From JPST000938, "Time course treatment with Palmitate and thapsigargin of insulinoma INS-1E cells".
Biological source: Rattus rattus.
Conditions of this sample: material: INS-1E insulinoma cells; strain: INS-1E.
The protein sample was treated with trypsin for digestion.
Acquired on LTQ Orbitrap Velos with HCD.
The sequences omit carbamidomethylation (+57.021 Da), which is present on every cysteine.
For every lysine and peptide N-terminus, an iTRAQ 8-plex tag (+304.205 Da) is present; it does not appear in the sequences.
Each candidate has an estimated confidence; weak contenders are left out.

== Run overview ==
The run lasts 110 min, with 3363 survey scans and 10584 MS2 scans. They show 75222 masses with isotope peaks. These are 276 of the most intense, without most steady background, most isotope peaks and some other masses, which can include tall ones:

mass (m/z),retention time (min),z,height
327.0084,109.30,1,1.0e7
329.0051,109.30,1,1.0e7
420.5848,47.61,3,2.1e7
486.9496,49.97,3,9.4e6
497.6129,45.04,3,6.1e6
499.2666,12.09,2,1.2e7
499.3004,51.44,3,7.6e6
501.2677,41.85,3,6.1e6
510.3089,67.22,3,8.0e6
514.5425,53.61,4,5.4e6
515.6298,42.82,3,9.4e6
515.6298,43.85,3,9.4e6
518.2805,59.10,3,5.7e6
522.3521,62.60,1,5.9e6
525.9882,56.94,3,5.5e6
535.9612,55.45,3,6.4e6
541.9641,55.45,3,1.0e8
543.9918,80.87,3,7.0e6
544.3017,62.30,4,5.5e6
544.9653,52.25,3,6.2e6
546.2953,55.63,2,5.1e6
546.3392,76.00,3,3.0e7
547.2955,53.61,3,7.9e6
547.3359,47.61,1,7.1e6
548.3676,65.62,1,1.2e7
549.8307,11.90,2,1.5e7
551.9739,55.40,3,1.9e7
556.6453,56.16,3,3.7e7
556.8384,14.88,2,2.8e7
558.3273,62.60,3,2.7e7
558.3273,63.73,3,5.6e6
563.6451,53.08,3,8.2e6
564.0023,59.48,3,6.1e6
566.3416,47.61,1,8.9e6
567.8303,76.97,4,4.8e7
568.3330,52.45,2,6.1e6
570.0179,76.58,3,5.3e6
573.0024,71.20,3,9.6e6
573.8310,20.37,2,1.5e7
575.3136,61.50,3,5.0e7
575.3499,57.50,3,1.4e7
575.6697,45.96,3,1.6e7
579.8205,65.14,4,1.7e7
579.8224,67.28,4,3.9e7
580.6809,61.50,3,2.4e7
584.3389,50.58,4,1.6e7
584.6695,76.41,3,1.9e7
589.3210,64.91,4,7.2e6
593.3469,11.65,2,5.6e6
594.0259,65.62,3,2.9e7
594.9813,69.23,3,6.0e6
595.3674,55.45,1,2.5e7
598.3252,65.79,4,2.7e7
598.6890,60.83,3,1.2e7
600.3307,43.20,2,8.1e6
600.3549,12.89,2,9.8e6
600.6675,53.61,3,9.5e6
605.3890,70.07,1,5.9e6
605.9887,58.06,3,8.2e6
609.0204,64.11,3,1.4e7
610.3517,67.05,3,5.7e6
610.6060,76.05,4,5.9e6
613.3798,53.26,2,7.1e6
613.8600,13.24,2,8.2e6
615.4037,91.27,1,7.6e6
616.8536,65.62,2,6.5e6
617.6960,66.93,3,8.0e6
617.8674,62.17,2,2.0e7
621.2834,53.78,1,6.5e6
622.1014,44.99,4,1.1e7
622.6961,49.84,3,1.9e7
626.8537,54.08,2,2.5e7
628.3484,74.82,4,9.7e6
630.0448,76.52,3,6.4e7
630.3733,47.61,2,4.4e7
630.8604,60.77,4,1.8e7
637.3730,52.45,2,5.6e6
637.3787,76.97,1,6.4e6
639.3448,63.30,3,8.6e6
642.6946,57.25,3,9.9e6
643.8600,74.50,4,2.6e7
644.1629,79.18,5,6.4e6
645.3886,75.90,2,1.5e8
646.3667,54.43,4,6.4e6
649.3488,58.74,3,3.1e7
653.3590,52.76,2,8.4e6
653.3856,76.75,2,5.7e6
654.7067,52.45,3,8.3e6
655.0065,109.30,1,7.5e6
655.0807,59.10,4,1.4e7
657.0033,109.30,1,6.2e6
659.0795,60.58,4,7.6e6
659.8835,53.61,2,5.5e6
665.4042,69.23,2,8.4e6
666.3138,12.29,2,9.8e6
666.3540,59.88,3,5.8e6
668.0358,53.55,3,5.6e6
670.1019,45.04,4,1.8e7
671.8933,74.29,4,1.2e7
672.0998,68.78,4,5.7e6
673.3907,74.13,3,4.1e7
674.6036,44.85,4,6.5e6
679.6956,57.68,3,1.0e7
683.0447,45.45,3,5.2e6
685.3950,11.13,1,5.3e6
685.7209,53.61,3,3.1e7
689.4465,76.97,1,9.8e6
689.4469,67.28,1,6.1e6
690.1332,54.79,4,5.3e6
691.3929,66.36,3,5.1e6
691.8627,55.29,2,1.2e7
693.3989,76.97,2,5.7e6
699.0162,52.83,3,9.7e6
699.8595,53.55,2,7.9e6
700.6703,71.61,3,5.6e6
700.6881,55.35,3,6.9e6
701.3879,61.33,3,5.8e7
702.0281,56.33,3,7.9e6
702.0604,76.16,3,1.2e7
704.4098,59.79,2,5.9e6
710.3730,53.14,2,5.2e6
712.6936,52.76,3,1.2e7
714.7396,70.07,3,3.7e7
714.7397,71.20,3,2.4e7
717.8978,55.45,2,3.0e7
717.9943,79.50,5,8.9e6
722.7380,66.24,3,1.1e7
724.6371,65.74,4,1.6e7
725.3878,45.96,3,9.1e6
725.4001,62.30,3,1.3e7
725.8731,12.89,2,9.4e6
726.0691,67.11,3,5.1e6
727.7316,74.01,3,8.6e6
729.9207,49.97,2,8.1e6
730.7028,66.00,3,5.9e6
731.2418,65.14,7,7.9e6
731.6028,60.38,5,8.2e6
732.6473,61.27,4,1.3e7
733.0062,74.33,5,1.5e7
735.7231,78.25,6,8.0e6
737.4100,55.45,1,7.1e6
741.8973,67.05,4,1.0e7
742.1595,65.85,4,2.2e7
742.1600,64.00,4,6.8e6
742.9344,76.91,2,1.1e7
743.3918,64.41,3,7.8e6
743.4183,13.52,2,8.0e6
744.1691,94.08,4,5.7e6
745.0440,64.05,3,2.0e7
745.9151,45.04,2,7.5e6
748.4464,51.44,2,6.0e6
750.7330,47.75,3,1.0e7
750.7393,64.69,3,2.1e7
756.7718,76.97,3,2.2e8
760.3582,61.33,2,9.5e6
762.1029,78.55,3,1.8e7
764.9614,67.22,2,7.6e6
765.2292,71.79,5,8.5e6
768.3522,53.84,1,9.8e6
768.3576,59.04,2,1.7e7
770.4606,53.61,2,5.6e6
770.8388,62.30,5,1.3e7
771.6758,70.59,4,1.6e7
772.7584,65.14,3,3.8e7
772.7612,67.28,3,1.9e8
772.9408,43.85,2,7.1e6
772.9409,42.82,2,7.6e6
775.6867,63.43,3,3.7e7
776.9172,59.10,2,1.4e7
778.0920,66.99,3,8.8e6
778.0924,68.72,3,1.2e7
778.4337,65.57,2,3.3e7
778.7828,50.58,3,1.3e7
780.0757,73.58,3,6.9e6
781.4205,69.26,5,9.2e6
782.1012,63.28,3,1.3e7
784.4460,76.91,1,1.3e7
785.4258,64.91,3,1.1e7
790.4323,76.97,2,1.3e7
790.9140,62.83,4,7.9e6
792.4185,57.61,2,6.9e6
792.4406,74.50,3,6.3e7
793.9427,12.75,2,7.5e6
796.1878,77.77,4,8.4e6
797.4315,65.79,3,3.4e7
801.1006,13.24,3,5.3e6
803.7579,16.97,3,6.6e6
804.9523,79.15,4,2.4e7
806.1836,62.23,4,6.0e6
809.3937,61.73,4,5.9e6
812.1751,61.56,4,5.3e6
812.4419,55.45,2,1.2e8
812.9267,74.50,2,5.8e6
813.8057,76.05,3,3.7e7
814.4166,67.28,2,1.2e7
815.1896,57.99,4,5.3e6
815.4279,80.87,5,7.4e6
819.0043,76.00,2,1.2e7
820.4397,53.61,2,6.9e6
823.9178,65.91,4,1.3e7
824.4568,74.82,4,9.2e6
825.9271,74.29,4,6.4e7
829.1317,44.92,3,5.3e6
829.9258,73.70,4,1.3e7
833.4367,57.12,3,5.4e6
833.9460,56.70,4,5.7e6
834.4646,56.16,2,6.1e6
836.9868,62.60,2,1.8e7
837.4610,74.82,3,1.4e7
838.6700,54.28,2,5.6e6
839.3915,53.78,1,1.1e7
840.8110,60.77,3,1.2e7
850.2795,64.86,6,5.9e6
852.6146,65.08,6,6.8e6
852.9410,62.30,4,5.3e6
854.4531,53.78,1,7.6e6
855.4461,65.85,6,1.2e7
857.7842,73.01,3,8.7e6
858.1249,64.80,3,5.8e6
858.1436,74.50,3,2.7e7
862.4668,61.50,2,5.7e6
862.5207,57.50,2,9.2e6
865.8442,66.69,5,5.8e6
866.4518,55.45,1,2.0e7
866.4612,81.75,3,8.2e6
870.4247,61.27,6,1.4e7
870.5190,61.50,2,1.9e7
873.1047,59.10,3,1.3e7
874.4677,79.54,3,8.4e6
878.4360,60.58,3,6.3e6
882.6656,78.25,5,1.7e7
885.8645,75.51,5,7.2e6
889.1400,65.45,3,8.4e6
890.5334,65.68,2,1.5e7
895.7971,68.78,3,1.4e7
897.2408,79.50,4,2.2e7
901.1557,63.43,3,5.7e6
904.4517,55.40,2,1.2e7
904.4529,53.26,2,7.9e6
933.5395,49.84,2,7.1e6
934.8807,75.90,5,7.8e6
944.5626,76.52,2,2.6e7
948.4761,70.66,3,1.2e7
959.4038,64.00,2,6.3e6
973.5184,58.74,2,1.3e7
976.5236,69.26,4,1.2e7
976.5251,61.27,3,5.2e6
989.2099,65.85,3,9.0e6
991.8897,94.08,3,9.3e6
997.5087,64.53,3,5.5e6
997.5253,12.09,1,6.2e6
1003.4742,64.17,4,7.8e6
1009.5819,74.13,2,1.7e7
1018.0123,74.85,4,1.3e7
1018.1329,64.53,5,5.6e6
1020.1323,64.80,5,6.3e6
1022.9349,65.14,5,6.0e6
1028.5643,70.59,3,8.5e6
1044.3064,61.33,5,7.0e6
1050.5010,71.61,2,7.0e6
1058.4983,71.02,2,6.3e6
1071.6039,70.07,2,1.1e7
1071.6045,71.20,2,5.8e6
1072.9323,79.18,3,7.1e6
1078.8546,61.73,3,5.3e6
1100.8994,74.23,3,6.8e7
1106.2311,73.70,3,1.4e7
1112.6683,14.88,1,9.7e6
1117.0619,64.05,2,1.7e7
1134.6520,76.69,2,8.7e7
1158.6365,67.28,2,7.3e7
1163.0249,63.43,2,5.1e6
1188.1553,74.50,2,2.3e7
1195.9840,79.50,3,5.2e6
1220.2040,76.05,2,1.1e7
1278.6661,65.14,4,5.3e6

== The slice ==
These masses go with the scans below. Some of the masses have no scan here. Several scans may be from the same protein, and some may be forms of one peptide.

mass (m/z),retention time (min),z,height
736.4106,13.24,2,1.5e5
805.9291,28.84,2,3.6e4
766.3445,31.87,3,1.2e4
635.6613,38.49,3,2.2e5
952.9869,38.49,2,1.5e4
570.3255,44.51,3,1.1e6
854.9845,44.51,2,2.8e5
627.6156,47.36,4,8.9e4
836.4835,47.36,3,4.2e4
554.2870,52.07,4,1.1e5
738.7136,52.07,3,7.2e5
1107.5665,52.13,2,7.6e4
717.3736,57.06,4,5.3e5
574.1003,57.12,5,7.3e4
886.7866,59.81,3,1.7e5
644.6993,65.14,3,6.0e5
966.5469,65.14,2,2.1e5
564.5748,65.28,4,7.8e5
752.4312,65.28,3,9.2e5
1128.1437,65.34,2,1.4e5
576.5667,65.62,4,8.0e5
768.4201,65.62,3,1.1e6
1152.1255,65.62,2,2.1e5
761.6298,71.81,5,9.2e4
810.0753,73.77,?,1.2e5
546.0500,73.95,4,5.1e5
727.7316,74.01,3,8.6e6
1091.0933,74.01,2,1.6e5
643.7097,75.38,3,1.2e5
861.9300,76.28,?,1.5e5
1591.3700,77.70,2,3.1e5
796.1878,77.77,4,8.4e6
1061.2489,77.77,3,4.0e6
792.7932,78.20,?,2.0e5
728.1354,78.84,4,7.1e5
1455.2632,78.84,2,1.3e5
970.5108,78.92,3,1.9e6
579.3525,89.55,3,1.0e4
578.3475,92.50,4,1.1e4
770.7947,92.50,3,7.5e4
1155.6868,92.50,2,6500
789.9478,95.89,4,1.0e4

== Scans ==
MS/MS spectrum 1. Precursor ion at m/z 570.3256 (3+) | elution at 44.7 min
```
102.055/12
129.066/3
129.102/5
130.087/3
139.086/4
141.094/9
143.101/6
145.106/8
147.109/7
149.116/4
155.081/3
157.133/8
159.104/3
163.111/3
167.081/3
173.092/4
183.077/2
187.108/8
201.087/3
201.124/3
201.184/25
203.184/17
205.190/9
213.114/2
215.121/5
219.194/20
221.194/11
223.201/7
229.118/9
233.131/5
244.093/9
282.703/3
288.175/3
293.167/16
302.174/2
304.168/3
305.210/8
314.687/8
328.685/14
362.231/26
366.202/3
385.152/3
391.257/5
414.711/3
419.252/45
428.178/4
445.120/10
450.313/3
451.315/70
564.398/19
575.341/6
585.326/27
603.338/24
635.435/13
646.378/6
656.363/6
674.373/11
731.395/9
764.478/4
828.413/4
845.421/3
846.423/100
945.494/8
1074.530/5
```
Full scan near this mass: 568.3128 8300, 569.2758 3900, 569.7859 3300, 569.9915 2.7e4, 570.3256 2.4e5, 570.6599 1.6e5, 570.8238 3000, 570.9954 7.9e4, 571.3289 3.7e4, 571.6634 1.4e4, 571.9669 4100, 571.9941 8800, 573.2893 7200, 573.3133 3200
Matched peaks: 846.423 (b7), 451.315 (y1), 419.252 (b2), 585.326 (b4-18), 362.231 (b1), 603.338 (b4), 564.398 (y2), 635.435 (y3), 102.055 (immonium E), 674.373 (b5), 229.118 (int VE), 731.395 (b6), 244.093 (int AGD), 305.210 (tag ion), 945.494 (b8), 646.378 (a5), 575.341 (a4), 656.363 (b5-18), 1074.530 (b9), 391.257 (a2), 173.092 (int EA-28), 764.478 (y4), 428.178 (int PSAGD), 828.413 (b7-18), 201.124 (int VE-28), 201.087 (int EA), 129.066 (int AG), 155.081 (int GP), 282.703 (y2(2+)), 183.077 (int EA-18)
ID: GGPSAGDVEAIK (0.99)
Source protein: Small nuclear ribonucleoprotein polypeptide A' (Snrpa1, A0A8I6AMZ5, Rattus norvegicus)

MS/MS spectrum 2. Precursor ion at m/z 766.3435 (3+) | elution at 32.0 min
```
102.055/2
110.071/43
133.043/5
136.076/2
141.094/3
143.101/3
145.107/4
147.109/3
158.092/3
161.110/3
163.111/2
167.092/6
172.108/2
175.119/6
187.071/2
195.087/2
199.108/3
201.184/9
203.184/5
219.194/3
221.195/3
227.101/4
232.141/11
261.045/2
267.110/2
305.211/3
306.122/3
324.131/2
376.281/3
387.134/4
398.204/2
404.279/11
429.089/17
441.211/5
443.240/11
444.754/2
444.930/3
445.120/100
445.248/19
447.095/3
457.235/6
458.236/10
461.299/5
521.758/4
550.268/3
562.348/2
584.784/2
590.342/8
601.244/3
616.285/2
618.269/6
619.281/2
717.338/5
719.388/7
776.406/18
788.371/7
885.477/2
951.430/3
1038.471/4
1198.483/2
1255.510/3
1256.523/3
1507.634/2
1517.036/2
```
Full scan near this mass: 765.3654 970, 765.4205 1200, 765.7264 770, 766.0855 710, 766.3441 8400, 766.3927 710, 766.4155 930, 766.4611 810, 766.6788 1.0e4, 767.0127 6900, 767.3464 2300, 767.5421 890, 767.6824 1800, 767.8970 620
Matched peaks: 110.071 (immonium H), 776.406 (b5), 232.141 (y2), 404.279 (b1), 458.236 (y4), 590.342 (b3), 719.388 (b4), 788.371 (y7), 618.269 (y5), 457.235 (b6(2+)), 167.092 (int GH-28), 175.119 (y1), 133.043 (immonium C(cam)), 441.211 (y4-17), 461.299 (b2), 717.338 (y6), 521.758 (b7(2+)), 1038.471 (y9), 227.101 (int PE), 387.134 (int CPE), 550.268 (b8(2+)), 305.211 (tag ion), 601.244 (y5-17), 199.108 (int PE-28), 306.122 (int EGH-18), 158.092 (y1-17), 1256.523 (y11 iso1), 1255.510 (y11), 376.281 (a1), 951.430 (y8), 562.348 (a3), 195.087 (int GH), 136.076 (immonium Y), 1198.483 (y10), 324.131 (int EGH), 267.110 (int HE), 619.281 (y5 iso1), 187.071 (int GE), 102.055 (immonium E)
ID: VGEEGHEGCSYAVCPEGR (0.99)
Source protein: Tensin 2 (Tns2, A0A8I6AQ81, Rattus norvegicus)

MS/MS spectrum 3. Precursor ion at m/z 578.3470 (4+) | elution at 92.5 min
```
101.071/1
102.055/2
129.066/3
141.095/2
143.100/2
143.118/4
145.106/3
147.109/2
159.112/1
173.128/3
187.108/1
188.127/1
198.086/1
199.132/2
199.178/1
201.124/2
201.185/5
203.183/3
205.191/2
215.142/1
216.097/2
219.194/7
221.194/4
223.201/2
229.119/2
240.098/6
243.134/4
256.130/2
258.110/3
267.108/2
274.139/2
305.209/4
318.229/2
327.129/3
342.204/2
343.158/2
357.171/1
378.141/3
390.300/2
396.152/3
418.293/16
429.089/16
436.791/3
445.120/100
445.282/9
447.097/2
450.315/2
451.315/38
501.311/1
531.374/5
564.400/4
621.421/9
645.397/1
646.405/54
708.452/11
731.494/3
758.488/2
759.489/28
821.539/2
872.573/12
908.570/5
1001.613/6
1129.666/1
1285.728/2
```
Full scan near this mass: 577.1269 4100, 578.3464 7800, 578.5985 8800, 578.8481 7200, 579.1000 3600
Matched peaks: 646.405 (b3), 451.315 (y1), 759.489 (b4), 418.293 (b1), 872.573 (b5), 708.452 (y4), 621.421 (y3), 1001.613 (b6), 240.098 (int EQ-18), 531.374 (b2), 908.570 (y6), 564.400 (y2), 243.134 (int IE), 305.209 (tag ion), 258.110 (int EQ), 173.128 (int SL-28), 731.494 (a4), 821.539 (y5), 102.055 (immonium E), 229.119 (int LD), 201.124 (int SL), 256.130 (int SSV-18), 274.139 (int SSV), 390.300 (a1), 1285.728 (b9-18), 216.097 (int QS), 342.204 (int LDI), 198.086 (int QS-18), 159.112 (int SV-28), 187.108 (int SV), 1129.666 (b7), 101.071 (immonium Q), 215.142 (int IE-28)
ID: LLDIIEQSSVSLSGIK (0.99)
Source protein: Probable ATP-dependent RNA helicase DDX59 (Ddx59, D4A2T7, Rattus norvegicus)

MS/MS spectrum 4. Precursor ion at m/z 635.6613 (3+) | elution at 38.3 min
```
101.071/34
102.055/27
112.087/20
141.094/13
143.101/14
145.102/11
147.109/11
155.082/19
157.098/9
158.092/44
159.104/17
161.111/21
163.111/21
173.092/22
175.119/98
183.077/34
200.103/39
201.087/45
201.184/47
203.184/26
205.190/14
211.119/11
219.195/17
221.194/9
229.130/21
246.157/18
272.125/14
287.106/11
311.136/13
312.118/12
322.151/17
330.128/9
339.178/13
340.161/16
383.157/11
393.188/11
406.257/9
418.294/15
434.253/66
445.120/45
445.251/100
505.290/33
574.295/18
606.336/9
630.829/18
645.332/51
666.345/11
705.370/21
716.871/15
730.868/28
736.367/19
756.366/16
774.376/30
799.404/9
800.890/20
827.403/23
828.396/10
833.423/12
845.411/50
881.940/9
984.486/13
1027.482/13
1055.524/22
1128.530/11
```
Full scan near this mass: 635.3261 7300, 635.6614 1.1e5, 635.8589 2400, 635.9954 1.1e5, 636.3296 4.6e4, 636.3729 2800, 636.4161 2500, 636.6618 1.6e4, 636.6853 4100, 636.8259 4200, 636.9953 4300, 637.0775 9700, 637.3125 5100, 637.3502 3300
Matched peaks: 445.251 (y4), 175.119 (y1), 434.253 (b1), 645.332 (y6), 845.411 (y8), 201.087 (int AE), 158.092 (y1-17), 200.103 (int AQ), 101.071 (immonium Q), 183.077 (int AE-18), 505.290 (b2), 774.376 (y7), 730.868 (b11(2+)), 102.055 (immonium E), 827.403 (y8-18), 173.092 (int AE-28), 1055.524 (y10-17), 705.370 (b4), 229.130 (y2-17), 112.087 (immonium R-17), 736.367 (y14(2+)), 630.829 (b9(2+)), 246.157 (y2), 574.295 (y5), 756.366 (y7-18), 272.125 (int AEA), 984.486 (y9-17), 312.118 (int EAE-18), 833.423 (b5), 666.345 (b10(2+)), 828.396 (y8-18 iso1), 330.128 (int EAE), 606.336 (a3), 406.257 (a1)
ID: EAEAQARAEAEAQAR (0.99)
Source protein: LIM domain 7 (Lmo7, A0ABK0LP56, Rattus norvegicus)

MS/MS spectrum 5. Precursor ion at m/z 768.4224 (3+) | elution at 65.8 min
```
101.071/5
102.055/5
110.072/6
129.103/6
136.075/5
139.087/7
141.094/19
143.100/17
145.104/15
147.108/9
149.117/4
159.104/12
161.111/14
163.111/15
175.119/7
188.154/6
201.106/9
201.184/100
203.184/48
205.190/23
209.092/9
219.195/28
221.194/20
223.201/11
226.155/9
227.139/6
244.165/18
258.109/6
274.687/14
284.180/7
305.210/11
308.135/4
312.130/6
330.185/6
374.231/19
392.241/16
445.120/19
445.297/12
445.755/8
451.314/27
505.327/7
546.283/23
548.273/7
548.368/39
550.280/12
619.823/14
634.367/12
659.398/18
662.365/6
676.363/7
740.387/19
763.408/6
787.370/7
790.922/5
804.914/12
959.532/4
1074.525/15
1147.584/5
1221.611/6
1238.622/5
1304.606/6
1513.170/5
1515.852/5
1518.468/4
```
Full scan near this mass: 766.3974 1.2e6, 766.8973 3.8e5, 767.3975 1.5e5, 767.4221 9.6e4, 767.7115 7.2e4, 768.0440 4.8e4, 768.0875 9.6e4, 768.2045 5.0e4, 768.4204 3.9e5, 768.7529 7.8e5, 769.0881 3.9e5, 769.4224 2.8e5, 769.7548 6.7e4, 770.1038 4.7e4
Matched peaks: 548.368 (y2), 451.314 (y1), 546.283 (b7(2+)), 740.387 (b10(2+)), 392.241 (b1), 1074.525 (b7-17), 619.823 (b8(2+)), 274.687 (y2(2+)), 804.914 (b11(2+)), 634.367 (b3), 305.210 (tag ion), 676.363 (b9(2+)), 505.327 (b2), 1221.611 (b8-17), 763.408 (b4), 101.071 (immonium Q), 102.055 (immonium E), 1238.622 (b8)
ID: SLEEGRDFIQEFPK (0.99)
Source protein: Cytosolic Fe-S cluster assembly factor NUBP2 (Nubp2, Q68FS1, Rattus norvegicus)

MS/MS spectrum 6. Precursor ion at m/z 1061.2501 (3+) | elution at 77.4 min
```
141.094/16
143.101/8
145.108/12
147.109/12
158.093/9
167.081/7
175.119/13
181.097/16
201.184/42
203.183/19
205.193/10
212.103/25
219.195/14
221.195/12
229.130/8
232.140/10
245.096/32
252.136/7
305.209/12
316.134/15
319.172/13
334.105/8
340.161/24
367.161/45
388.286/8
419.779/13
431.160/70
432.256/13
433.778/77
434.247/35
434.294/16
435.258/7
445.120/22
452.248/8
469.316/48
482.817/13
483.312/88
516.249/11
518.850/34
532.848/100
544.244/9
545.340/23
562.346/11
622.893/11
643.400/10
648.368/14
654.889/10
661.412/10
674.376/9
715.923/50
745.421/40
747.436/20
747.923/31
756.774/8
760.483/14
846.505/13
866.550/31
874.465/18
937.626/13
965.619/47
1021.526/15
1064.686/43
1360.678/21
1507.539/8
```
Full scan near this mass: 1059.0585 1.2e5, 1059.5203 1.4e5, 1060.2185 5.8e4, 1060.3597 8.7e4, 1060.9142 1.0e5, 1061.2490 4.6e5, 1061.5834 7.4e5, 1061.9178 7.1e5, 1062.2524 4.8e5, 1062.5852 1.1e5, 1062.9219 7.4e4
Matched peaks: 532.848 (b4(2+)), 483.312 (b3(2+)), 433.778 (b2(2+)), 431.160 (int PM[Oxidation]AD), 965.619 (b3), 1064.686 (b4), 745.421 (y7), 434.247 (b1), 245.096 (int PM[Oxidation]), 747.923 (b8(2+)), 866.550 (b2), 212.103 (int PN), 340.161 (int PNQ), 545.340 (y5), 1360.678 (y12), 874.465 (y8), 1021.526 (y9), 316.134 (int PM[Oxidation]A), 319.172 (y3), 175.119 (y1), 937.626 (a3), 432.256 (y4), 305.209 (tag ion), 654.889 (b6(2+)), 232.140 (y2), 674.376 (y6), 158.093 (y1-17), 544.244 (int PM[Oxidation]ADI), 334.105 (int M[Oxidation]AD), 435.258 (b1 iso1)
ID: EKVVPM[Oxidation]ADIITPNQFEAELLSGR (0.99)
Source protein: Pyridoxal kinase (Pdxk, O35331, Rattus norvegicus)

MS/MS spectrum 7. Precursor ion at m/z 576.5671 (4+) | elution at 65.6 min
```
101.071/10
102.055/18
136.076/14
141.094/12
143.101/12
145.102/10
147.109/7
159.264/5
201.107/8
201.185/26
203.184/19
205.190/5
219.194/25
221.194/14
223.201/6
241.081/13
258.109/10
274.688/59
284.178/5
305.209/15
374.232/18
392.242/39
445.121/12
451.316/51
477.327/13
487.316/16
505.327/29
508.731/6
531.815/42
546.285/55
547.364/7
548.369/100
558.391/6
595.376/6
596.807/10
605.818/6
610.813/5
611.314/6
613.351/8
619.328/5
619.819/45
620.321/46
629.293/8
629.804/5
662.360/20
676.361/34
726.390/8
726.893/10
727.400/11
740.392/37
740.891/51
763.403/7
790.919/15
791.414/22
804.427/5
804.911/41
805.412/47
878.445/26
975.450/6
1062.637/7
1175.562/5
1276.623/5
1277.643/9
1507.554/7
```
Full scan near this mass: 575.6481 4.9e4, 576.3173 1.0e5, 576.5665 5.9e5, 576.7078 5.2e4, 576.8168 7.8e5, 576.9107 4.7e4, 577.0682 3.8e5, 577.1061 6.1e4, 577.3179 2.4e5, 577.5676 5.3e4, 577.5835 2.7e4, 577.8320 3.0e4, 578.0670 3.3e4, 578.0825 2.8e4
The same neutral mass as scan 5, at another charge and at about the same time. Shared peaks include scan 5's b7(2+), b8(2+), b9(2+), b10(2+), b11(2+), y1, y2 and y2(2+).
Matched peaks: 548.369 (y2), 274.688 (y2(2+)), 546.285 (b7(2+)), 451.316 (y1), 740.891 (b10(2+) iso1), 805.412 (b11(2+) iso1), 620.321 (b8(2+) iso1), 619.819 (b8(2+)), 804.911 (b11(2+)), 392.242 (b1), 740.392 (b10(2+)), 676.361 (b9(2+)), 505.327 (b2), 878.445 (b12(2+)), 102.055 (immonium E), 487.316 (b2-18), 305.209 (tag ion), 477.327 (a2), 258.109 (int QE), 101.071 (immonium Q), 611.314 (b8-18(2+) iso1), 610.813 (b8-18(2+))
ID: SLEEGRDFIQEFPK (0.99)
Source protein: Cytosolic Fe-S cluster assembly factor NUBP2 (Nubp2, Q68FS1, Rattus norvegicus)

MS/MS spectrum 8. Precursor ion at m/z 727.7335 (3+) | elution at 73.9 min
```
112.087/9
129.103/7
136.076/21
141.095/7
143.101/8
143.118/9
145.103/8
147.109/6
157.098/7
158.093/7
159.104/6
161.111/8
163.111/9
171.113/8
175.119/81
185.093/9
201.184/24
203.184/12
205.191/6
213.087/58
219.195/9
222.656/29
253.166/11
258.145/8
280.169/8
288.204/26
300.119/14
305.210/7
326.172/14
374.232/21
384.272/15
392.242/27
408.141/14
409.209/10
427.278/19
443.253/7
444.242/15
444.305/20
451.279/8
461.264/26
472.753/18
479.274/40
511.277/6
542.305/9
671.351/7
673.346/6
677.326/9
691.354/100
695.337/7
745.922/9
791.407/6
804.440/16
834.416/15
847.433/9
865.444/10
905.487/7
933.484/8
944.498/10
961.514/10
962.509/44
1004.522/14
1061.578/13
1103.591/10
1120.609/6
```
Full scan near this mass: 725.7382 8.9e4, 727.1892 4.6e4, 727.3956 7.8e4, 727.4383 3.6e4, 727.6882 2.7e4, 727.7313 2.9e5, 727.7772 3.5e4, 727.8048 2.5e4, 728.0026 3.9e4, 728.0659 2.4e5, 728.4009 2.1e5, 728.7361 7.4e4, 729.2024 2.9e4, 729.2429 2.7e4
Matched peaks: 691.354 (b4), 175.119 (y1), 213.087 (int PD), 962.509 (b7), 479.274 (b2), 222.656 (y3(2+)), 392.242 (b1), 461.264 (b2-18), 136.076 (immonium Y), 444.305 (y3), 427.278 (y3-17), 804.440 (b5), 834.416 (y6-17), 1004.522 (y8-17), 408.141 (int YED), 300.119 (int SPD), 326.172 (int PDL), 1061.578 (b8), 1103.591 (y9-17), 944.498 (b7-18), 185.093 (int SP), 112.087 (immonium R-17), 745.922 (y13(2+)), 143.118 (int VA-28), 542.305 (y4-17), 171.113 (int VA), 451.279 (a2), 280.169 (y4(2+)), 258.145 (int TGV), 933.484 (y7-17), 158.093 (y1-17), 129.103 (int GV-28), 671.351 (y5-17), 157.098 (int GV), 305.210 (tag ion), 905.487 (b6), 673.346 (b4-18), 511.277 (y8(2+)), 1120.609 (y9)
ID: SSPDLTGVVAVYEDLRR (0.99)
Source protein: Target of myb1 homolog (Chicken), isoform CRA_a (Tom1, A6JY95, Rattus norvegicus)

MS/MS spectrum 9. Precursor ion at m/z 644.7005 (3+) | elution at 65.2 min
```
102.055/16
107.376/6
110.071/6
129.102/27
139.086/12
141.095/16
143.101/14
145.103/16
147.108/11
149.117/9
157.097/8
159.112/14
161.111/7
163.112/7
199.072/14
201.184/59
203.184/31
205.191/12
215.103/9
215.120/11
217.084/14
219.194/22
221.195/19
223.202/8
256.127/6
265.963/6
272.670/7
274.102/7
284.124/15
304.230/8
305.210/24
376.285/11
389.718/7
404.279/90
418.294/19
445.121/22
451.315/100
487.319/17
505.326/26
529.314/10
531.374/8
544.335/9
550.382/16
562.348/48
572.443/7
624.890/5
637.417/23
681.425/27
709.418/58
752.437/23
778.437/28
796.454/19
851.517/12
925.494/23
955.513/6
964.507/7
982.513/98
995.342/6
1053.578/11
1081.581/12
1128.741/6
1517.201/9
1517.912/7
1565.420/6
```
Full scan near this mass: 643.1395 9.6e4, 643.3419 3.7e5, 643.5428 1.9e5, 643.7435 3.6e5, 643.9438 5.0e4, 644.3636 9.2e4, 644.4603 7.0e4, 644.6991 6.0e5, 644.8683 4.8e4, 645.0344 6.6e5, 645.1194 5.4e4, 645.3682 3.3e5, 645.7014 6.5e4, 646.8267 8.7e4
Matched peaks: 451.315 (y1), 982.513 (b7), 404.279 (b1), 709.418 (b4), 562.348 (b3), 778.437 (b5-18), 129.102 (int GV-28), 681.425 (a4), 505.326 (b2), 305.210 (tag ion), 752.437 (y4), 637.417 (y3), 925.494 (b6), 796.454 (b5), 487.319 (b2-18), 102.055 (immonium E), 550.382 (y2), 199.072 (int SE-18), 217.084 (int SE), 851.517 (y5), 1081.581 (b8), 1053.578 (a8), 376.285 (a1), 215.103 (int VD), 544.335 (b3-18), 157.097 (int GV), 964.507 (b7-18), 274.102 (int SEG)
ID: VTGFSEGVVDSVK (0.99)
Source protein: Transmembrane and coiled-coil domain family 1 (Tmcc1, D3ZH14, Rattus norvegicus)

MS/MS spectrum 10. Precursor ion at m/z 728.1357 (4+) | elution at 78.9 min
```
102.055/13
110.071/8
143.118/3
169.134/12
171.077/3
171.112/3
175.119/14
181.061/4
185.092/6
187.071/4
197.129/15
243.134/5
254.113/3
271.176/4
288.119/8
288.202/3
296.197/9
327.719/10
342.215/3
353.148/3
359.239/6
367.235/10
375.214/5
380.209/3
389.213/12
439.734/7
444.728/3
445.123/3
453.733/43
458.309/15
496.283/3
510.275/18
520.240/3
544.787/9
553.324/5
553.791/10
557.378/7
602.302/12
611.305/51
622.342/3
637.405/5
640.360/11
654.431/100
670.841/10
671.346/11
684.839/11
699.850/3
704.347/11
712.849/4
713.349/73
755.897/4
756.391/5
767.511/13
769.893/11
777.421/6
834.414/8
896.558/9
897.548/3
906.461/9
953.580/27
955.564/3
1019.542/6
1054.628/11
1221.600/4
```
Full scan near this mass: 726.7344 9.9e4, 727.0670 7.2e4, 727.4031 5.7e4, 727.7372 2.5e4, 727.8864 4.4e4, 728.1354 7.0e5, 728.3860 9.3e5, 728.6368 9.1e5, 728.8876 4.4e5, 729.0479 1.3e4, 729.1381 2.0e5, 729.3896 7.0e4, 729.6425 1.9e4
Matched peaks: 654.431 (y6), 713.349 (b10(2+)), 611.305 (b8(2+)), 453.733 (b5(2+)), 953.580 (y9), 510.275 (b6(2+)), 197.129 (int PV), 458.309 (y4), 175.119 (y1), 102.055 (immonium E), 767.511 (y7), 602.302 (b8-18(2+)), 389.213 (b4(2+)), 169.134 (int PV-28), 769.893 (b11(2+)), 684.839 (b9(2+)), 704.347 (b10-18(2+)), 640.360 (b3), 1054.628 (y10), 327.719 (y6(2+)), 553.791 (b7(2+)), 367.235 (int PVVA), 906.461 (b5), 296.197 (int PVV), 896.558 (y8), 544.787 (b7-18(2+)), 110.071 (immonium H), 834.414 (b12(2+)), 288.119 (int TGE), 557.378 (y5), 1019.542 (b6), 777.421 (b4), 359.239 (y3), 553.324 (b2), 637.405 (y6-17), 243.134 (int EL), 271.176 (y2-17), 1221.600 (b8), 187.071 (int GE), 897.548 (y8 iso1), 380.209 (b4-18(2+)), 622.342 (b3-18), 444.728 (b5-18(2+)), 342.215 (y3-17), 171.112 (int GL), 143.118 (int GL-28), 288.202 (y2)
ID: TFSHELSDFGLESTTGEIPVVAIR (0.99)
Source protein: Protein disulfide-isomerase A3 (Pdia3, P11598, Rattus norvegicus)

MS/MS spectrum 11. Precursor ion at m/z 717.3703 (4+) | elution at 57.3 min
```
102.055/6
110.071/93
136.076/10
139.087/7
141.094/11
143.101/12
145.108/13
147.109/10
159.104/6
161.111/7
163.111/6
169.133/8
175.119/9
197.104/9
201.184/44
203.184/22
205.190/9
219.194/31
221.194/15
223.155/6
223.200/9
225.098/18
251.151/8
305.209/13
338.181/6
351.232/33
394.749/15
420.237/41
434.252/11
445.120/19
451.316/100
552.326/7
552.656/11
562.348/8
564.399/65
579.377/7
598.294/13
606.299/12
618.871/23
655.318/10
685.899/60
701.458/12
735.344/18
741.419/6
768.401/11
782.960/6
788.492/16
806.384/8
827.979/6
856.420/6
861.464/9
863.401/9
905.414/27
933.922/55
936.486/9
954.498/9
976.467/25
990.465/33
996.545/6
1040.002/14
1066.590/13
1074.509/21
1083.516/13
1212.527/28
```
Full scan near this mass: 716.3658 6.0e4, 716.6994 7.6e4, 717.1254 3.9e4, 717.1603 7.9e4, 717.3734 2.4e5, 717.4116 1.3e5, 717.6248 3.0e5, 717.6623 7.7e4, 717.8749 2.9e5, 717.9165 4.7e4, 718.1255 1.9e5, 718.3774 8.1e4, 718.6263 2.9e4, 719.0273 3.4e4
Matched peaks: 451.316 (y1), 110.071 (immonium H), 564.399 (y2), 933.922 (b16(2+)), 420.237 (b1), 990.465 (b17(2+)), 351.232 (y3(2+)), 1212.527 (b9), 905.414 (b15(2+)), 1074.509 (b19-18(2+)), 225.098 (int SH), 735.344 (b4), 788.492 (y4), 394.749 (y4(2+)), 1040.002 (b18(2+)), 305.209 (tag ion), 1083.516 (b19(2+)), 598.294 (int PRTADG), 606.299 (b3), 701.458 (y3), 552.656 (y13(3+) iso1), 136.076 (immonium Y), 863.401 (b6), 197.104 (int SH-28), 251.151 (int HL), 806.384 (b5), 552.326 (y13(3+)), 827.979 (y13(2+)), 223.155 (int HL-28), 102.055 (immonium E), 338.181 (int SHL)
ID: DGEEAGAYDGPRTADGIVSHLK (0.99)
Source protein: Protein disulfide-isomerase A3 (Pdia3, P11598, Rattus norvegicus)

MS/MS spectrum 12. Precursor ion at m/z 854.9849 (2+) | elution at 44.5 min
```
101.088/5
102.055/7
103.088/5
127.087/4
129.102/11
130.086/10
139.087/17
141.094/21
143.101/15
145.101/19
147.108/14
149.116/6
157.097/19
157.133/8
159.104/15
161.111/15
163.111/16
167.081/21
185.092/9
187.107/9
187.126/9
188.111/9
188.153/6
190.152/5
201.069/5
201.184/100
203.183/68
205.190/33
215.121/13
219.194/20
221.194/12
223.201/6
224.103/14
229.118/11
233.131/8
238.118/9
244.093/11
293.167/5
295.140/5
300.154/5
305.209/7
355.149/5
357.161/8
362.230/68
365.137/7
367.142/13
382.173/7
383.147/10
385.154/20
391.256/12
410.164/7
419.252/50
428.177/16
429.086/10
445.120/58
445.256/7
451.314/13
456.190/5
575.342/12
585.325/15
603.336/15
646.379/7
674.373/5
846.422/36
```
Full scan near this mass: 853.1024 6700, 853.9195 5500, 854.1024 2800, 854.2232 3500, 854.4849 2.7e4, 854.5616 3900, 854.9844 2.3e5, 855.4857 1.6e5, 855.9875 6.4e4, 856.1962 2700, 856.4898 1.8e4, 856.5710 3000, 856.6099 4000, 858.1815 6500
Same neutral mass as scan 1, in a different charge state and at about the same time. The peaks in common include that scan's b1, b2, b4, b5, b7 and y1.
Matched peaks: 362.230 (b1), 419.252 (b2), 846.422 (b7), 428.177 (int PSAGD), 603.336 (b4), 585.325 (b4-18), 451.314 (y1), 575.342 (a4), 391.256 (a2), 244.093 (int AGD), 305.209 (tag ion), 646.379 (a5), 102.055 (immonium E), 674.373 (b5), 300.154 (int VEA)
ID: GGPSAGDVEAIK (0.99)
Source protein: Small nuclear ribonucleoprotein polypeptide A' (Snrpa1, A0A8I6AMZ5, Rattus norvegicus)

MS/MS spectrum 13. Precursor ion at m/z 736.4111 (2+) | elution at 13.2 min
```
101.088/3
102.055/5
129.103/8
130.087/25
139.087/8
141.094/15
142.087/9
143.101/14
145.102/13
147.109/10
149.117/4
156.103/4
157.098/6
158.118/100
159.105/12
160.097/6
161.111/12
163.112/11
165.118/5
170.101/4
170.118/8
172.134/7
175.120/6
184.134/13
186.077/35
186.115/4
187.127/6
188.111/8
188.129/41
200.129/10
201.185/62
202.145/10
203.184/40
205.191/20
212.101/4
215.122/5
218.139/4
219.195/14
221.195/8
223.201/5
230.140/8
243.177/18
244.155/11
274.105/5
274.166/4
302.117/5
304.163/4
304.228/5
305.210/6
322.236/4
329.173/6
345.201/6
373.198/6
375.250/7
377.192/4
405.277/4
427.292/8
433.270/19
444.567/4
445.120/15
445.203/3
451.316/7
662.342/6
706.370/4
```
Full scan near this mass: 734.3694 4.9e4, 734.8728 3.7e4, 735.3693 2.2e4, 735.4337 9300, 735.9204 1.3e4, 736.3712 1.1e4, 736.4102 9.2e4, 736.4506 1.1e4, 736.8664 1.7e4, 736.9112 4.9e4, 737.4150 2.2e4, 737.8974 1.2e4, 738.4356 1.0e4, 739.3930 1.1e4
Matched peaks: 433.270 (b1), 451.316 (y1), 305.210 (tag ion), 102.055 (immonium E), 405.277 (a1), 706.370 (b4)
ID: QSEGLSDK (0.90)
Source protein: Erlin-2 (Erlin2, B5DEH2, Rattus norvegicus)

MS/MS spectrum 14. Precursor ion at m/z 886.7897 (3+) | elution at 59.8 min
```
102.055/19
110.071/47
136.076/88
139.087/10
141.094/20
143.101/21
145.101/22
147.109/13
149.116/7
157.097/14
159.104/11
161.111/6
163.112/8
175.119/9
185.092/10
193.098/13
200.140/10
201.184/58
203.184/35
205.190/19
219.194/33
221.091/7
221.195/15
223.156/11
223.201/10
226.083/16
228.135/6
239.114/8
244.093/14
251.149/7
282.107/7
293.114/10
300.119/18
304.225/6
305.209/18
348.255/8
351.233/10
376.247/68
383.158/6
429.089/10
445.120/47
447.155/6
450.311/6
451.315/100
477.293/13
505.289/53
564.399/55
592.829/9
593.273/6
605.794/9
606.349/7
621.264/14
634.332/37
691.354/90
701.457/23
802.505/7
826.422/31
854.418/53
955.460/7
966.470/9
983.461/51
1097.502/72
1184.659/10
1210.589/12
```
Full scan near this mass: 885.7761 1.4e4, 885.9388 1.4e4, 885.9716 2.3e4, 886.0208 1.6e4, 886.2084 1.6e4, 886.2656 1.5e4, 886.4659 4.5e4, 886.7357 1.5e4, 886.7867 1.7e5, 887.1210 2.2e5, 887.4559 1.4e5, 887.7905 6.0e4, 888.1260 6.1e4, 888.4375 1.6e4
Matched peaks: 451.315 (y1), 691.354 (b4), 136.076 (immonium Y), 1097.502 (b7), 376.247 (b1), 564.399 (y2), 854.418 (b5), 505.289 (b2), 983.461 (b6), 110.071 (immonium H), 634.332 (b3), 826.422 (a5), 701.457 (y3), 102.055 (immonium E), 305.209 (tag ion), 300.119 (int PSD), 226.083 (int EN-18), 244.093 (int EN), 157.097 (int SP-28), 193.098 (int GY-28), 477.293 (a2), 1210.589 (b8), 223.156 (int HI-28), 1184.659 (y8-64), 293.114 (int YE), 185.092 (int SP), 351.233 (y3(2+)), 200.140 (int NL-28), 239.114 (int TH), 348.255 (a1), 221.091 (int GY), 802.505 (y4), 282.107 (int PSD-18), 251.149 (int HI), 955.460 (a6), 447.155 (int PSDM[Oxidation]), 228.135 (int NL)
ID: AEEGYENLLSPSDM[Oxidation]THIK (0.99)
Source protein: Alpha-2-macroglobulin receptor-associated protein (Lrpap1, Q99068, Rattus norvegicus)

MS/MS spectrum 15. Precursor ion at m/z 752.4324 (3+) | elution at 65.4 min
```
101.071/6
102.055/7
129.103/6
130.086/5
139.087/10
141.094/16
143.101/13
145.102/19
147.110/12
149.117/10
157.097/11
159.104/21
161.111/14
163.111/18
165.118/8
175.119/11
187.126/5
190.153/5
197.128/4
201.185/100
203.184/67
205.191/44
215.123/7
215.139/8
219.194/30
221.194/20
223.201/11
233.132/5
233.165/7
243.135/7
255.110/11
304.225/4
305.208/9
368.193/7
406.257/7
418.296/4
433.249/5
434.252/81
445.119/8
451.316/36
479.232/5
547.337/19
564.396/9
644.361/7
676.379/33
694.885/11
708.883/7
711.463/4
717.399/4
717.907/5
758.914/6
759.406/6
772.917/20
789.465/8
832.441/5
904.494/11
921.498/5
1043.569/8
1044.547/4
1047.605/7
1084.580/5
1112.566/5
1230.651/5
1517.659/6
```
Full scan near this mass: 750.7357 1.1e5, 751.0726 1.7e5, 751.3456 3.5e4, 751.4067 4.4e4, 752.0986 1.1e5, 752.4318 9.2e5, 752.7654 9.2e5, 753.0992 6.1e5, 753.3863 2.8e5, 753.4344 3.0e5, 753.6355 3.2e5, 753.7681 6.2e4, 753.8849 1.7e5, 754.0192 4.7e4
Matched peaks: 434.252 (b1), 451.316 (y1), 676.379 (b3), 772.917 (b10(2+)), 547.337 (b2), 904.494 (b5), 305.208 (tag ion), 564.396 (y2), 1043.569 (b6-17), 789.465 (b4), 708.883 (b9(2+)), 406.257 (a1), 644.361 (b8(2+)), 102.055 (immonium E), 101.071 (immonium Q), 711.463 (y3)
ID: EIEIDRLNEQFIK (0.99)
Source protein: A-kinase anchoring protein 9 (Akap9, A0A0G2K548, Rattus norvegicus)

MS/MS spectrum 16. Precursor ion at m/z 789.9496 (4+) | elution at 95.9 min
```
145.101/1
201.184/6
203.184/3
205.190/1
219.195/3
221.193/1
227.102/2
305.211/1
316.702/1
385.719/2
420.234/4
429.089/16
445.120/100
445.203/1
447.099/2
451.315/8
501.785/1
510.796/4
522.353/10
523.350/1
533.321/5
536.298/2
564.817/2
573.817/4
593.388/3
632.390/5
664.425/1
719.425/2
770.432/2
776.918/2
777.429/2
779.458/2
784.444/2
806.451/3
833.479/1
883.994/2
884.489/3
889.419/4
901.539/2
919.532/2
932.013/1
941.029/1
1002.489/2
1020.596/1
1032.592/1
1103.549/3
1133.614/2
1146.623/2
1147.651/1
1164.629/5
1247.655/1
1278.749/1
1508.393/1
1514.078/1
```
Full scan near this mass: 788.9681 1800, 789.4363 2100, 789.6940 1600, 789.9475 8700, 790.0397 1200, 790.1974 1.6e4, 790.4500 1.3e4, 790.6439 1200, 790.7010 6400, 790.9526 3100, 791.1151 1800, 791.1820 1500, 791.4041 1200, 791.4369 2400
Matched peaks: 522.353 (y2), 451.315 (y1), 533.321 (b2), 632.390 (b3), 1164.629 (b9), 510.796 (y8(2+)), 420.234 (b1), 593.388 (y3), 806.451 (b5), 884.489 (y15(2+) iso1), 919.532 (b6), 883.994 (y15(2+)), 777.429 (y13(2+) iso1), 719.425 (b4), 776.918 (y13(2+)), 901.539 (b6-18), 784.444 (y21(3+)), 1146.623 (b9-18), 779.458 (y5), 1020.596 (b7), 664.425 (y4), 501.785 (y8-18(2+)), 523.350 (y2 iso1), 305.211 (tag ion), 932.013 (y16-17(2+))
ID: DLVSSLTSGLLTIGDRFGGALDAAAK (0.99)
Source protein: ATP-citrate synthase (Acly, P16638, Rattus norvegicus)

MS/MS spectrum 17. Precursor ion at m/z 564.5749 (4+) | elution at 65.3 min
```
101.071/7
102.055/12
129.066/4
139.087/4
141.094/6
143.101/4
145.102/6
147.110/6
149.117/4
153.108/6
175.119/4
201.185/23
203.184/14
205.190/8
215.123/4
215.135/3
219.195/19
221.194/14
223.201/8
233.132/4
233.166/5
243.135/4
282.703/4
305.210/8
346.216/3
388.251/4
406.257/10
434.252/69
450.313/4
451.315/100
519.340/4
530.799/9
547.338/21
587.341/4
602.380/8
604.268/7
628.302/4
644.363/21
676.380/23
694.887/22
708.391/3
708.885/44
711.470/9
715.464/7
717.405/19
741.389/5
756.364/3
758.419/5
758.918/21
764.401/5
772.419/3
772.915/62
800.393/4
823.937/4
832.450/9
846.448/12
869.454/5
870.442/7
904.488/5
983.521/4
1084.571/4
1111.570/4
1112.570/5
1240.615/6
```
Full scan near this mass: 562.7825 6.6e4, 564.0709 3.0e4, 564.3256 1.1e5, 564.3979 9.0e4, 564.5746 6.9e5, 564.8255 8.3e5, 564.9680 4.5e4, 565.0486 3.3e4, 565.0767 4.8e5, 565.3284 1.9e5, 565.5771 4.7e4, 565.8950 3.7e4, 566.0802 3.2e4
Same neutral mass as scan 15, at another charge and at about the same time. Recurring here: that scan's b2, b3, b5, b8(2+), b9(2+), b10(2+), y1 and y3.
Matched peaks: 451.315 (y1), 434.252 (b1), 772.915 (b10(2+)), 708.885 (b9(2+)), 676.380 (b3), 547.338 (b2), 644.363 (b8(2+)), 846.448 (b11(2+)), 102.055 (immonium E), 406.257 (a1), 530.799 (b6(2+)), 711.470 (y3), 305.210 (tag ion), 101.071 (immonium Q), 904.488 (b5), 764.401 (b10-17(2+)), 282.703 (y2(2+)), 587.341 (b7(2+)), 243.135 (int IE), 519.340 (a2), 215.135 (int IE-28)
ID: EIEIDRLNEQFIK (0.99)
Source protein: A-kinase anchoring protein 9 (Akap9, A0A0G2K548, Rattus norvegicus)

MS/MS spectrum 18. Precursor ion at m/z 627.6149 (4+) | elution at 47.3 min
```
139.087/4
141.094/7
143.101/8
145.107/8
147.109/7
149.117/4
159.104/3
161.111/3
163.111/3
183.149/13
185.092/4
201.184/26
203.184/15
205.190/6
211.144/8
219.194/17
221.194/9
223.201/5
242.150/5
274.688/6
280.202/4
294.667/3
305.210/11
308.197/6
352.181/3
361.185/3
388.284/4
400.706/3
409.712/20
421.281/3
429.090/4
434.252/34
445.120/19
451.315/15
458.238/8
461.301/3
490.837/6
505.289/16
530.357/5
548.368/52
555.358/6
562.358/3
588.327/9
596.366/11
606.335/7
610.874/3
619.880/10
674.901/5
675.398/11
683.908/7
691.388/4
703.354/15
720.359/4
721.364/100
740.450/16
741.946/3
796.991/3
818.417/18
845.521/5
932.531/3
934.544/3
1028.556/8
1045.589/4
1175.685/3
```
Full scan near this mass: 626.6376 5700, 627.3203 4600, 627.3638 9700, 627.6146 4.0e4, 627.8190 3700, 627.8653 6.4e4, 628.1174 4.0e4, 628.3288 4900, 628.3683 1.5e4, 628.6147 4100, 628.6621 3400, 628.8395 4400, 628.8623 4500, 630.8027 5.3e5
Matched peaks: 721.364 (b4), 548.368 (y2), 434.252 (b1), 818.417 (b5), 740.450 (y7(2+)), 505.289 (b2), 451.315 (y1), 703.354 (b4-18), 183.149 (int PI-28), 305.210 (tag ion), 675.398 (y6-17(2+)), 596.366 (y10(3+)), 619.880 (y5(2+)), 588.327 (b3-18), 211.144 (int PI), 1028.556 (b7), 606.335 (b3), 683.908 (y6(2+)), 274.688 (y2(2+)), 308.197 (int PPI), 555.358 (y4(2+)), 490.837 (y3(2+)), 845.521 (y9(2+)), 242.150 (int IQ), 674.901 (y6-18(2+)), 530.357 (y2-18), 691.388 (int EEK), 610.874 (y5-18(2+)), 796.991 (y8(2+)), 421.281 (int PPII)
ID: EATN[Deamidated]PPIIQEEKPK (0.99)
Source protein: Protein disulfide-isomerase A3 (Pdia3, P11598, Rattus norvegicus)

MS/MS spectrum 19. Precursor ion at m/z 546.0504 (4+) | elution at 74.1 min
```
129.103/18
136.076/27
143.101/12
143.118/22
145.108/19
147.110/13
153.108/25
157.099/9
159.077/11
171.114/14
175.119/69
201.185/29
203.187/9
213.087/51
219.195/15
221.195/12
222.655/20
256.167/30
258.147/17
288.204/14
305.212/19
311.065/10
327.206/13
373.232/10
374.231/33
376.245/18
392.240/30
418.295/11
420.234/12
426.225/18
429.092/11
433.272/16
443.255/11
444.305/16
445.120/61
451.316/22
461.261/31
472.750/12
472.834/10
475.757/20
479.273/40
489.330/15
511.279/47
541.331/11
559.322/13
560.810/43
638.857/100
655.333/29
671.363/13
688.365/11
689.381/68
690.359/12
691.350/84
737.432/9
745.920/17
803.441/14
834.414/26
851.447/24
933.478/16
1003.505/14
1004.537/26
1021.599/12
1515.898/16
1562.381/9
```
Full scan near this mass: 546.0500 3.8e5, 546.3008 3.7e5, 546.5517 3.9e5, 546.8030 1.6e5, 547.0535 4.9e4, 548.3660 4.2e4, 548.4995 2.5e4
The same neutral mass as scan 8, at another charge and at about the same time. Recurring here: that scan's b1, b2, b4, y1, y3, y3(2+), y8(2+) and y13(2+).
Matched peaks: 638.857 (y11(2+)), 691.350 (b4), 175.119 (y1), 689.381 (y12(2+)), 213.087 (int PD), 511.279 (y8(2+)), 560.810 (y9(2+)), 479.273 (b2), 461.261 (b2-18), 256.167 (int GVV), 392.240 (b1), 136.076 (immonium Y), 1004.537 (y8-17), 834.414 (y6-17), 851.447 (y6), 143.118 (int VA-28), 222.655 (y3(2+)), 475.757 (y7(2+)), 305.212 (tag ion), 129.103 (int GV-28), 426.225 (y6(2+)), 745.920 (y13(2+)), 258.147 (int TGV), 933.478 (y7-17), 444.305 (y3), 803.441 (y14(2+)), 171.114 (int VA), 1003.505 (y8-18), 327.206 (int GVVA), 559.322 (y4), 671.363 (y5-17), 541.331 (y4-18), 159.077 (int TG), 688.365 (y5), 157.099 (int GV), 737.432 (y13-17(2+))
ID: SSPDLTGVVAVYEDLRR (0.99)
Source protein: Target of myb1 homolog (Chicken), isoform CRA_a (Tom1, A6JY95, Rattus norvegicus)

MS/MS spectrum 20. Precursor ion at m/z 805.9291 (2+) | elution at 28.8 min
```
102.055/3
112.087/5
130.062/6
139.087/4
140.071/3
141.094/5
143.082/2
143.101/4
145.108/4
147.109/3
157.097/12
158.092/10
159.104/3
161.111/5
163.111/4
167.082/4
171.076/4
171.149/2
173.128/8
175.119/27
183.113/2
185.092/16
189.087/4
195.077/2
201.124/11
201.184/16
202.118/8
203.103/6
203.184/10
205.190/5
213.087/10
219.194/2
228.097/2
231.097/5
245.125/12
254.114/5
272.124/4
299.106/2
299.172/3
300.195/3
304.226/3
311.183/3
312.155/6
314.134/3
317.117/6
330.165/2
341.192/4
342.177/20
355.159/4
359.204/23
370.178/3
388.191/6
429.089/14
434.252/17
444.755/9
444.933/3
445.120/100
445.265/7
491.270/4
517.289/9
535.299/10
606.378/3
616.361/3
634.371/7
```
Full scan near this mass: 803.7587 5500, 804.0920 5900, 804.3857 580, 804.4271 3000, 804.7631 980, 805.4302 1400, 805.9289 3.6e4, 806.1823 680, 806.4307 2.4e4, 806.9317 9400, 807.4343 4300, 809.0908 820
Matched peaks: -
ID: no peptide assigned

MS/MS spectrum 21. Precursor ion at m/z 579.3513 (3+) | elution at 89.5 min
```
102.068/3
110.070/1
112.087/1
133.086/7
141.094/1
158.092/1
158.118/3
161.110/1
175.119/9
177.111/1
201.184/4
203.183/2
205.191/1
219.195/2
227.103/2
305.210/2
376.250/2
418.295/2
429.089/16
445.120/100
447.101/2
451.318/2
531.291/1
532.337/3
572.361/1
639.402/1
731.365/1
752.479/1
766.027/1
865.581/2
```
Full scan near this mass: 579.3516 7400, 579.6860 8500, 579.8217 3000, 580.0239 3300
Matched peaks: -
ID: unassigned

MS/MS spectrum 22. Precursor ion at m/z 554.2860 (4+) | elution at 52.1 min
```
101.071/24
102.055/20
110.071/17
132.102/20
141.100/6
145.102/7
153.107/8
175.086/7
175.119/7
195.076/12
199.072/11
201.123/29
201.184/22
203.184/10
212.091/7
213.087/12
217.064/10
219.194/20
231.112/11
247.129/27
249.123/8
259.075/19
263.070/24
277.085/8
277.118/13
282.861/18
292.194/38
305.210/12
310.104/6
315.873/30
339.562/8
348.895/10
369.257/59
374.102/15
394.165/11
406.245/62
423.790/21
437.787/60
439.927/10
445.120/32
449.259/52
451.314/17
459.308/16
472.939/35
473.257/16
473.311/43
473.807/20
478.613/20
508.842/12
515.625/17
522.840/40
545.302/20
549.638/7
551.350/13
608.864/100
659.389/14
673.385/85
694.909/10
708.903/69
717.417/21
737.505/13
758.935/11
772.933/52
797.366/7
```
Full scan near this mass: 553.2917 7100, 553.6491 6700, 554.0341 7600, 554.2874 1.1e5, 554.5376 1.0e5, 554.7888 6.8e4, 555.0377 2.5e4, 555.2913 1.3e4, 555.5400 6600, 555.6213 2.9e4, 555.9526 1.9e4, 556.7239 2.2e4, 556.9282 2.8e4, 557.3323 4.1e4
Matched peaks: 608.864 (b6(2+)), 673.385 (b7(2+)), 708.903 (b8(2+)), 406.245 (b6(3+)), 437.787 (b2(2+)), 369.257 (b1(2+)), 772.933 (b9(2+)), 449.259 (b7(3+)), 473.311 (b3(2+)), 522.840 (b4(2+)), 292.194 (b2(3+)), 472.939 (b8(3+)), 315.873 (b3(3+)), 247.129 (y2), 101.071 (immonium Q), 263.070 (int M[Oxidation]D), 473.807 (b3(2+) iso1), 132.102 (y1), 102.055 (immonium E), 259.075 (int EM[Oxidation]-18), 515.625 (b9(3+)), 110.071 (immonium H), 277.118 (int FE), 551.350 (b5(2+)), 737.505 (b1), 305.210 (tag ion), 394.165 (y3), 348.895 (b4(3+)), 277.085 (int EM[Oxidation]), 249.123 (int FE-28)
ID: KHAVGDEAQFEM[Oxidation]DI (0.99)
Source protein: Eukaryotic translation initiation factor 4E binding protein 2 (Eif4ebp2, A0A0G2K113, Rattus norvegicus)

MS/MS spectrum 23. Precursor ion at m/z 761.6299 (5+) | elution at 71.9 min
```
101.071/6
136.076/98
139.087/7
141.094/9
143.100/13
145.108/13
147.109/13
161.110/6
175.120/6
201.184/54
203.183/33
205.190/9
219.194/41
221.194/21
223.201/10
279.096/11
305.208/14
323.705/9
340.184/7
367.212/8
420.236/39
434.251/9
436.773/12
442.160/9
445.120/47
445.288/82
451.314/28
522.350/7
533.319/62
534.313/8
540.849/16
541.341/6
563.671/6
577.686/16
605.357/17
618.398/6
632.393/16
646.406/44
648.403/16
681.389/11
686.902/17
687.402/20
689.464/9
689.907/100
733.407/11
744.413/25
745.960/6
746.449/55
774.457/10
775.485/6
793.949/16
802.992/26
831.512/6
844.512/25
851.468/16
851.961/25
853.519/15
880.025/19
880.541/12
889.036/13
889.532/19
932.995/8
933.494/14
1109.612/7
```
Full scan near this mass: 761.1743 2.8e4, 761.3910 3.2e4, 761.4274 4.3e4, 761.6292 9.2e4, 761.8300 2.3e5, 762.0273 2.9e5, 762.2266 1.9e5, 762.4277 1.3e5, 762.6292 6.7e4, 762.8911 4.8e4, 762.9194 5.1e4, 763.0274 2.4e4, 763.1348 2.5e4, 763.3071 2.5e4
Matched peaks: 689.907 (b7(2+)), 136.076 (immonium Y), 533.319 (b2), 746.449 (b8(2+)), 646.406 (b3), 420.236 (b1), 451.314 (y1), 802.992 (b9(2+)), 844.512 (b10-18(2+)), 851.961 (y9(2+) iso1), 744.413 (y7(2+)), 687.402 (y6(2+) iso1), 880.025 (b11-18(2+)), 889.532 (b11(2+) iso1), 686.902 (y6(2+)), 605.357 (int GKD), 851.468 (y9(2+)), 540.849 (y4(2+)), 793.949 (y8(2+)), 632.393 (b6(2+)), 648.403 (y3), 853.519 (b10(2+)), 933.494 (y10(2+) iso1), 305.208 (tag ion), 889.036 (b11(2+)), 880.541 (b11-18(2+) iso1), 681.389 (b7-17(2+)), 733.407 (int QGKD), 279.096 (int YD), 774.457 (b4), 442.160 (int YYD), 534.313 (b2 iso1), 932.995 (y10(2+)), 1109.612 (b14(2+)), 618.398 (a3), 101.071 (immonium Q), 541.341 (y4(2+) iso1)
ID: DLIQGKDLLTAYYDVDYEKNT[Dehydrated]K (0.85); else other (0.15)
Source protein: Protein disulfide-isomerase A3 (Pdia3, P11598, Rattus norvegicus)

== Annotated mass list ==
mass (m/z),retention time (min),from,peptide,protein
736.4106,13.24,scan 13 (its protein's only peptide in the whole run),QSEGLSDK,Erlin2 (rests on one peptide)
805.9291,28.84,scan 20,unknown,-
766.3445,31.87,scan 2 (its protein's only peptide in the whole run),VGEEGHEGCSYAVCPEGR,Tns2 (rests on one peptide)
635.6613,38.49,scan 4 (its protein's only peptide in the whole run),EAEAQARAEAEAQAR,Lmo7 (rests on one peptide)
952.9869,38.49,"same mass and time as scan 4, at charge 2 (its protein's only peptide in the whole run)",EAEAQARAEAEAQAR,Lmo7 (rests on one peptide)
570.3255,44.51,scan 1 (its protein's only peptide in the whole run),GGPSAGDVEAIK,Snrpa1 (rests on one peptide)
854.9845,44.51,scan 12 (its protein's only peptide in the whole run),GGPSAGDVEAIK,Snrpa1 (rests on one peptide)
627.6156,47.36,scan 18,EATN[Deamidated]PPIIQEEKPK,Pdia3
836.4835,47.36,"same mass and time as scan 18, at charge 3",EATN[Deamidated]PPIIQEEKPK,Pdia3
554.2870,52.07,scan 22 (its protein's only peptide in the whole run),KHAVGDEAQFEM[Oxidation]DI,Eif4ebp2 (rests on one peptide)
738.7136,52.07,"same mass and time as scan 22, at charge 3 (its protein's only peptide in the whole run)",KHAVGDEAQFEM[Oxidation]DI,Eif4ebp2 (rests on one peptide)
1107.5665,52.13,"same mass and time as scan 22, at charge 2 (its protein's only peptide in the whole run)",KHAVGDEAQFEM[Oxidation]DI,Eif4ebp2 (rests on one peptide)
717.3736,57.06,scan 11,DGEEAGAYDGPRTADGIVSHLK,Pdia3
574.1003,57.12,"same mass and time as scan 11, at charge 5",DGEEAGAYDGPRTADGIVSHLK,Pdia3
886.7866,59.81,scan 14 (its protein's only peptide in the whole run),AEEGYENLLSPSDM[Oxidation]THIK,Lrpap1 (rests on one peptide)
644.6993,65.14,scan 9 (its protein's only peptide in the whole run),VTGFSEGVVDSVK,Tmcc1 (rests on one peptide)
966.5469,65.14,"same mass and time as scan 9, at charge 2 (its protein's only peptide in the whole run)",VTGFSEGVVDSVK,Tmcc1 (rests on one peptide)
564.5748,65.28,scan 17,EIEIDRLNEQFIK,Akap9
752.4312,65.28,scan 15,EIEIDRLNEQFIK,Akap9
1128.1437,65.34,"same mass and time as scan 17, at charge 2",EIEIDRLNEQFIK,Akap9
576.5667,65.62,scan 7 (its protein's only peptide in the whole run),SLEEGRDFIQEFPK,Nubp2 (rests on one peptide)
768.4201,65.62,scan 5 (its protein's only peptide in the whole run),SLEEGRDFIQEFPK,Nubp2 (rests on one peptide)
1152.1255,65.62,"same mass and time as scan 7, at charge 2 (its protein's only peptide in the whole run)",SLEEGRDFIQEFPK,Nubp2 (rests on one peptide)
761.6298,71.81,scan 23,DLIQGKDLLTAYYDVDYEKNT[Dehydrated]K,Pdia3
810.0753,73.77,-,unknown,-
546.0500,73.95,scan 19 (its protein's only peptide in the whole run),SSPDLTGVVAVYEDLRR,Tom1 (rests on one peptide)
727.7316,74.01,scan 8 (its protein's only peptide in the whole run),SSPDLTGVVAVYEDLRR,Tom1 (rests on one peptide)
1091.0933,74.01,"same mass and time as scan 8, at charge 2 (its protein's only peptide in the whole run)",SSPDLTGVVAVYEDLRR,Tom1 (rests on one peptide)
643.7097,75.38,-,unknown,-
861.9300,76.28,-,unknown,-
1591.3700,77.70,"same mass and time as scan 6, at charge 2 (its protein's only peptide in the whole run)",EKVVPM[Oxidation]ADIITPNQFEAELLSGR,Pdxk (rests on one peptide)
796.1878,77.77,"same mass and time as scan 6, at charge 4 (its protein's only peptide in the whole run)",EKVVPM[Oxidation]ADIITPNQFEAELLSGR,Pdxk (rests on one peptide)
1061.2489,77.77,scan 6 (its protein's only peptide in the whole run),EKVVPM[Oxidation]ADIITPNQFEAELLSGR,Pdxk (rests on one peptide)
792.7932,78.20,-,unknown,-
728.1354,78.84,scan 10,TFSHELSDFGLESTTGEIPVVAIR,Pdia3
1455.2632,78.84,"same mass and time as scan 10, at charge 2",TFSHELSDFGLESTTGEIPVVAIR,Pdia3
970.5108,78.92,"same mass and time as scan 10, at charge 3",TFSHELSDFGLESTTGEIPVVAIR,Pdia3
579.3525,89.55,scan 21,unknown,-
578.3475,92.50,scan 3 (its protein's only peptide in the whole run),LLDIIEQSSVSLSGIK,Ddx59 (rests on one peptide)
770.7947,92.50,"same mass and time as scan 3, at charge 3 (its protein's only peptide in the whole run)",LLDIIEQSSVSLSGIK,Ddx59 (rests on one peptide)
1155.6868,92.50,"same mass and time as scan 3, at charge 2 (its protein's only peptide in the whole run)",LLDIIEQSSVSLSGIK,Ddx59 (rests on one peptide)
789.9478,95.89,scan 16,DLVSSLTSGLLTIGDRFGGALDAAAK,Acly

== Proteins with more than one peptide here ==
- Scans 10, 11, 18 and 23: 4 peptides of Protein disulfide-isomerase A3 (Pdia3, P11598, Rattus norvegicus). These scans cover residues 108-129, 253-274, 306-329 and 483-496 of its 505 residues.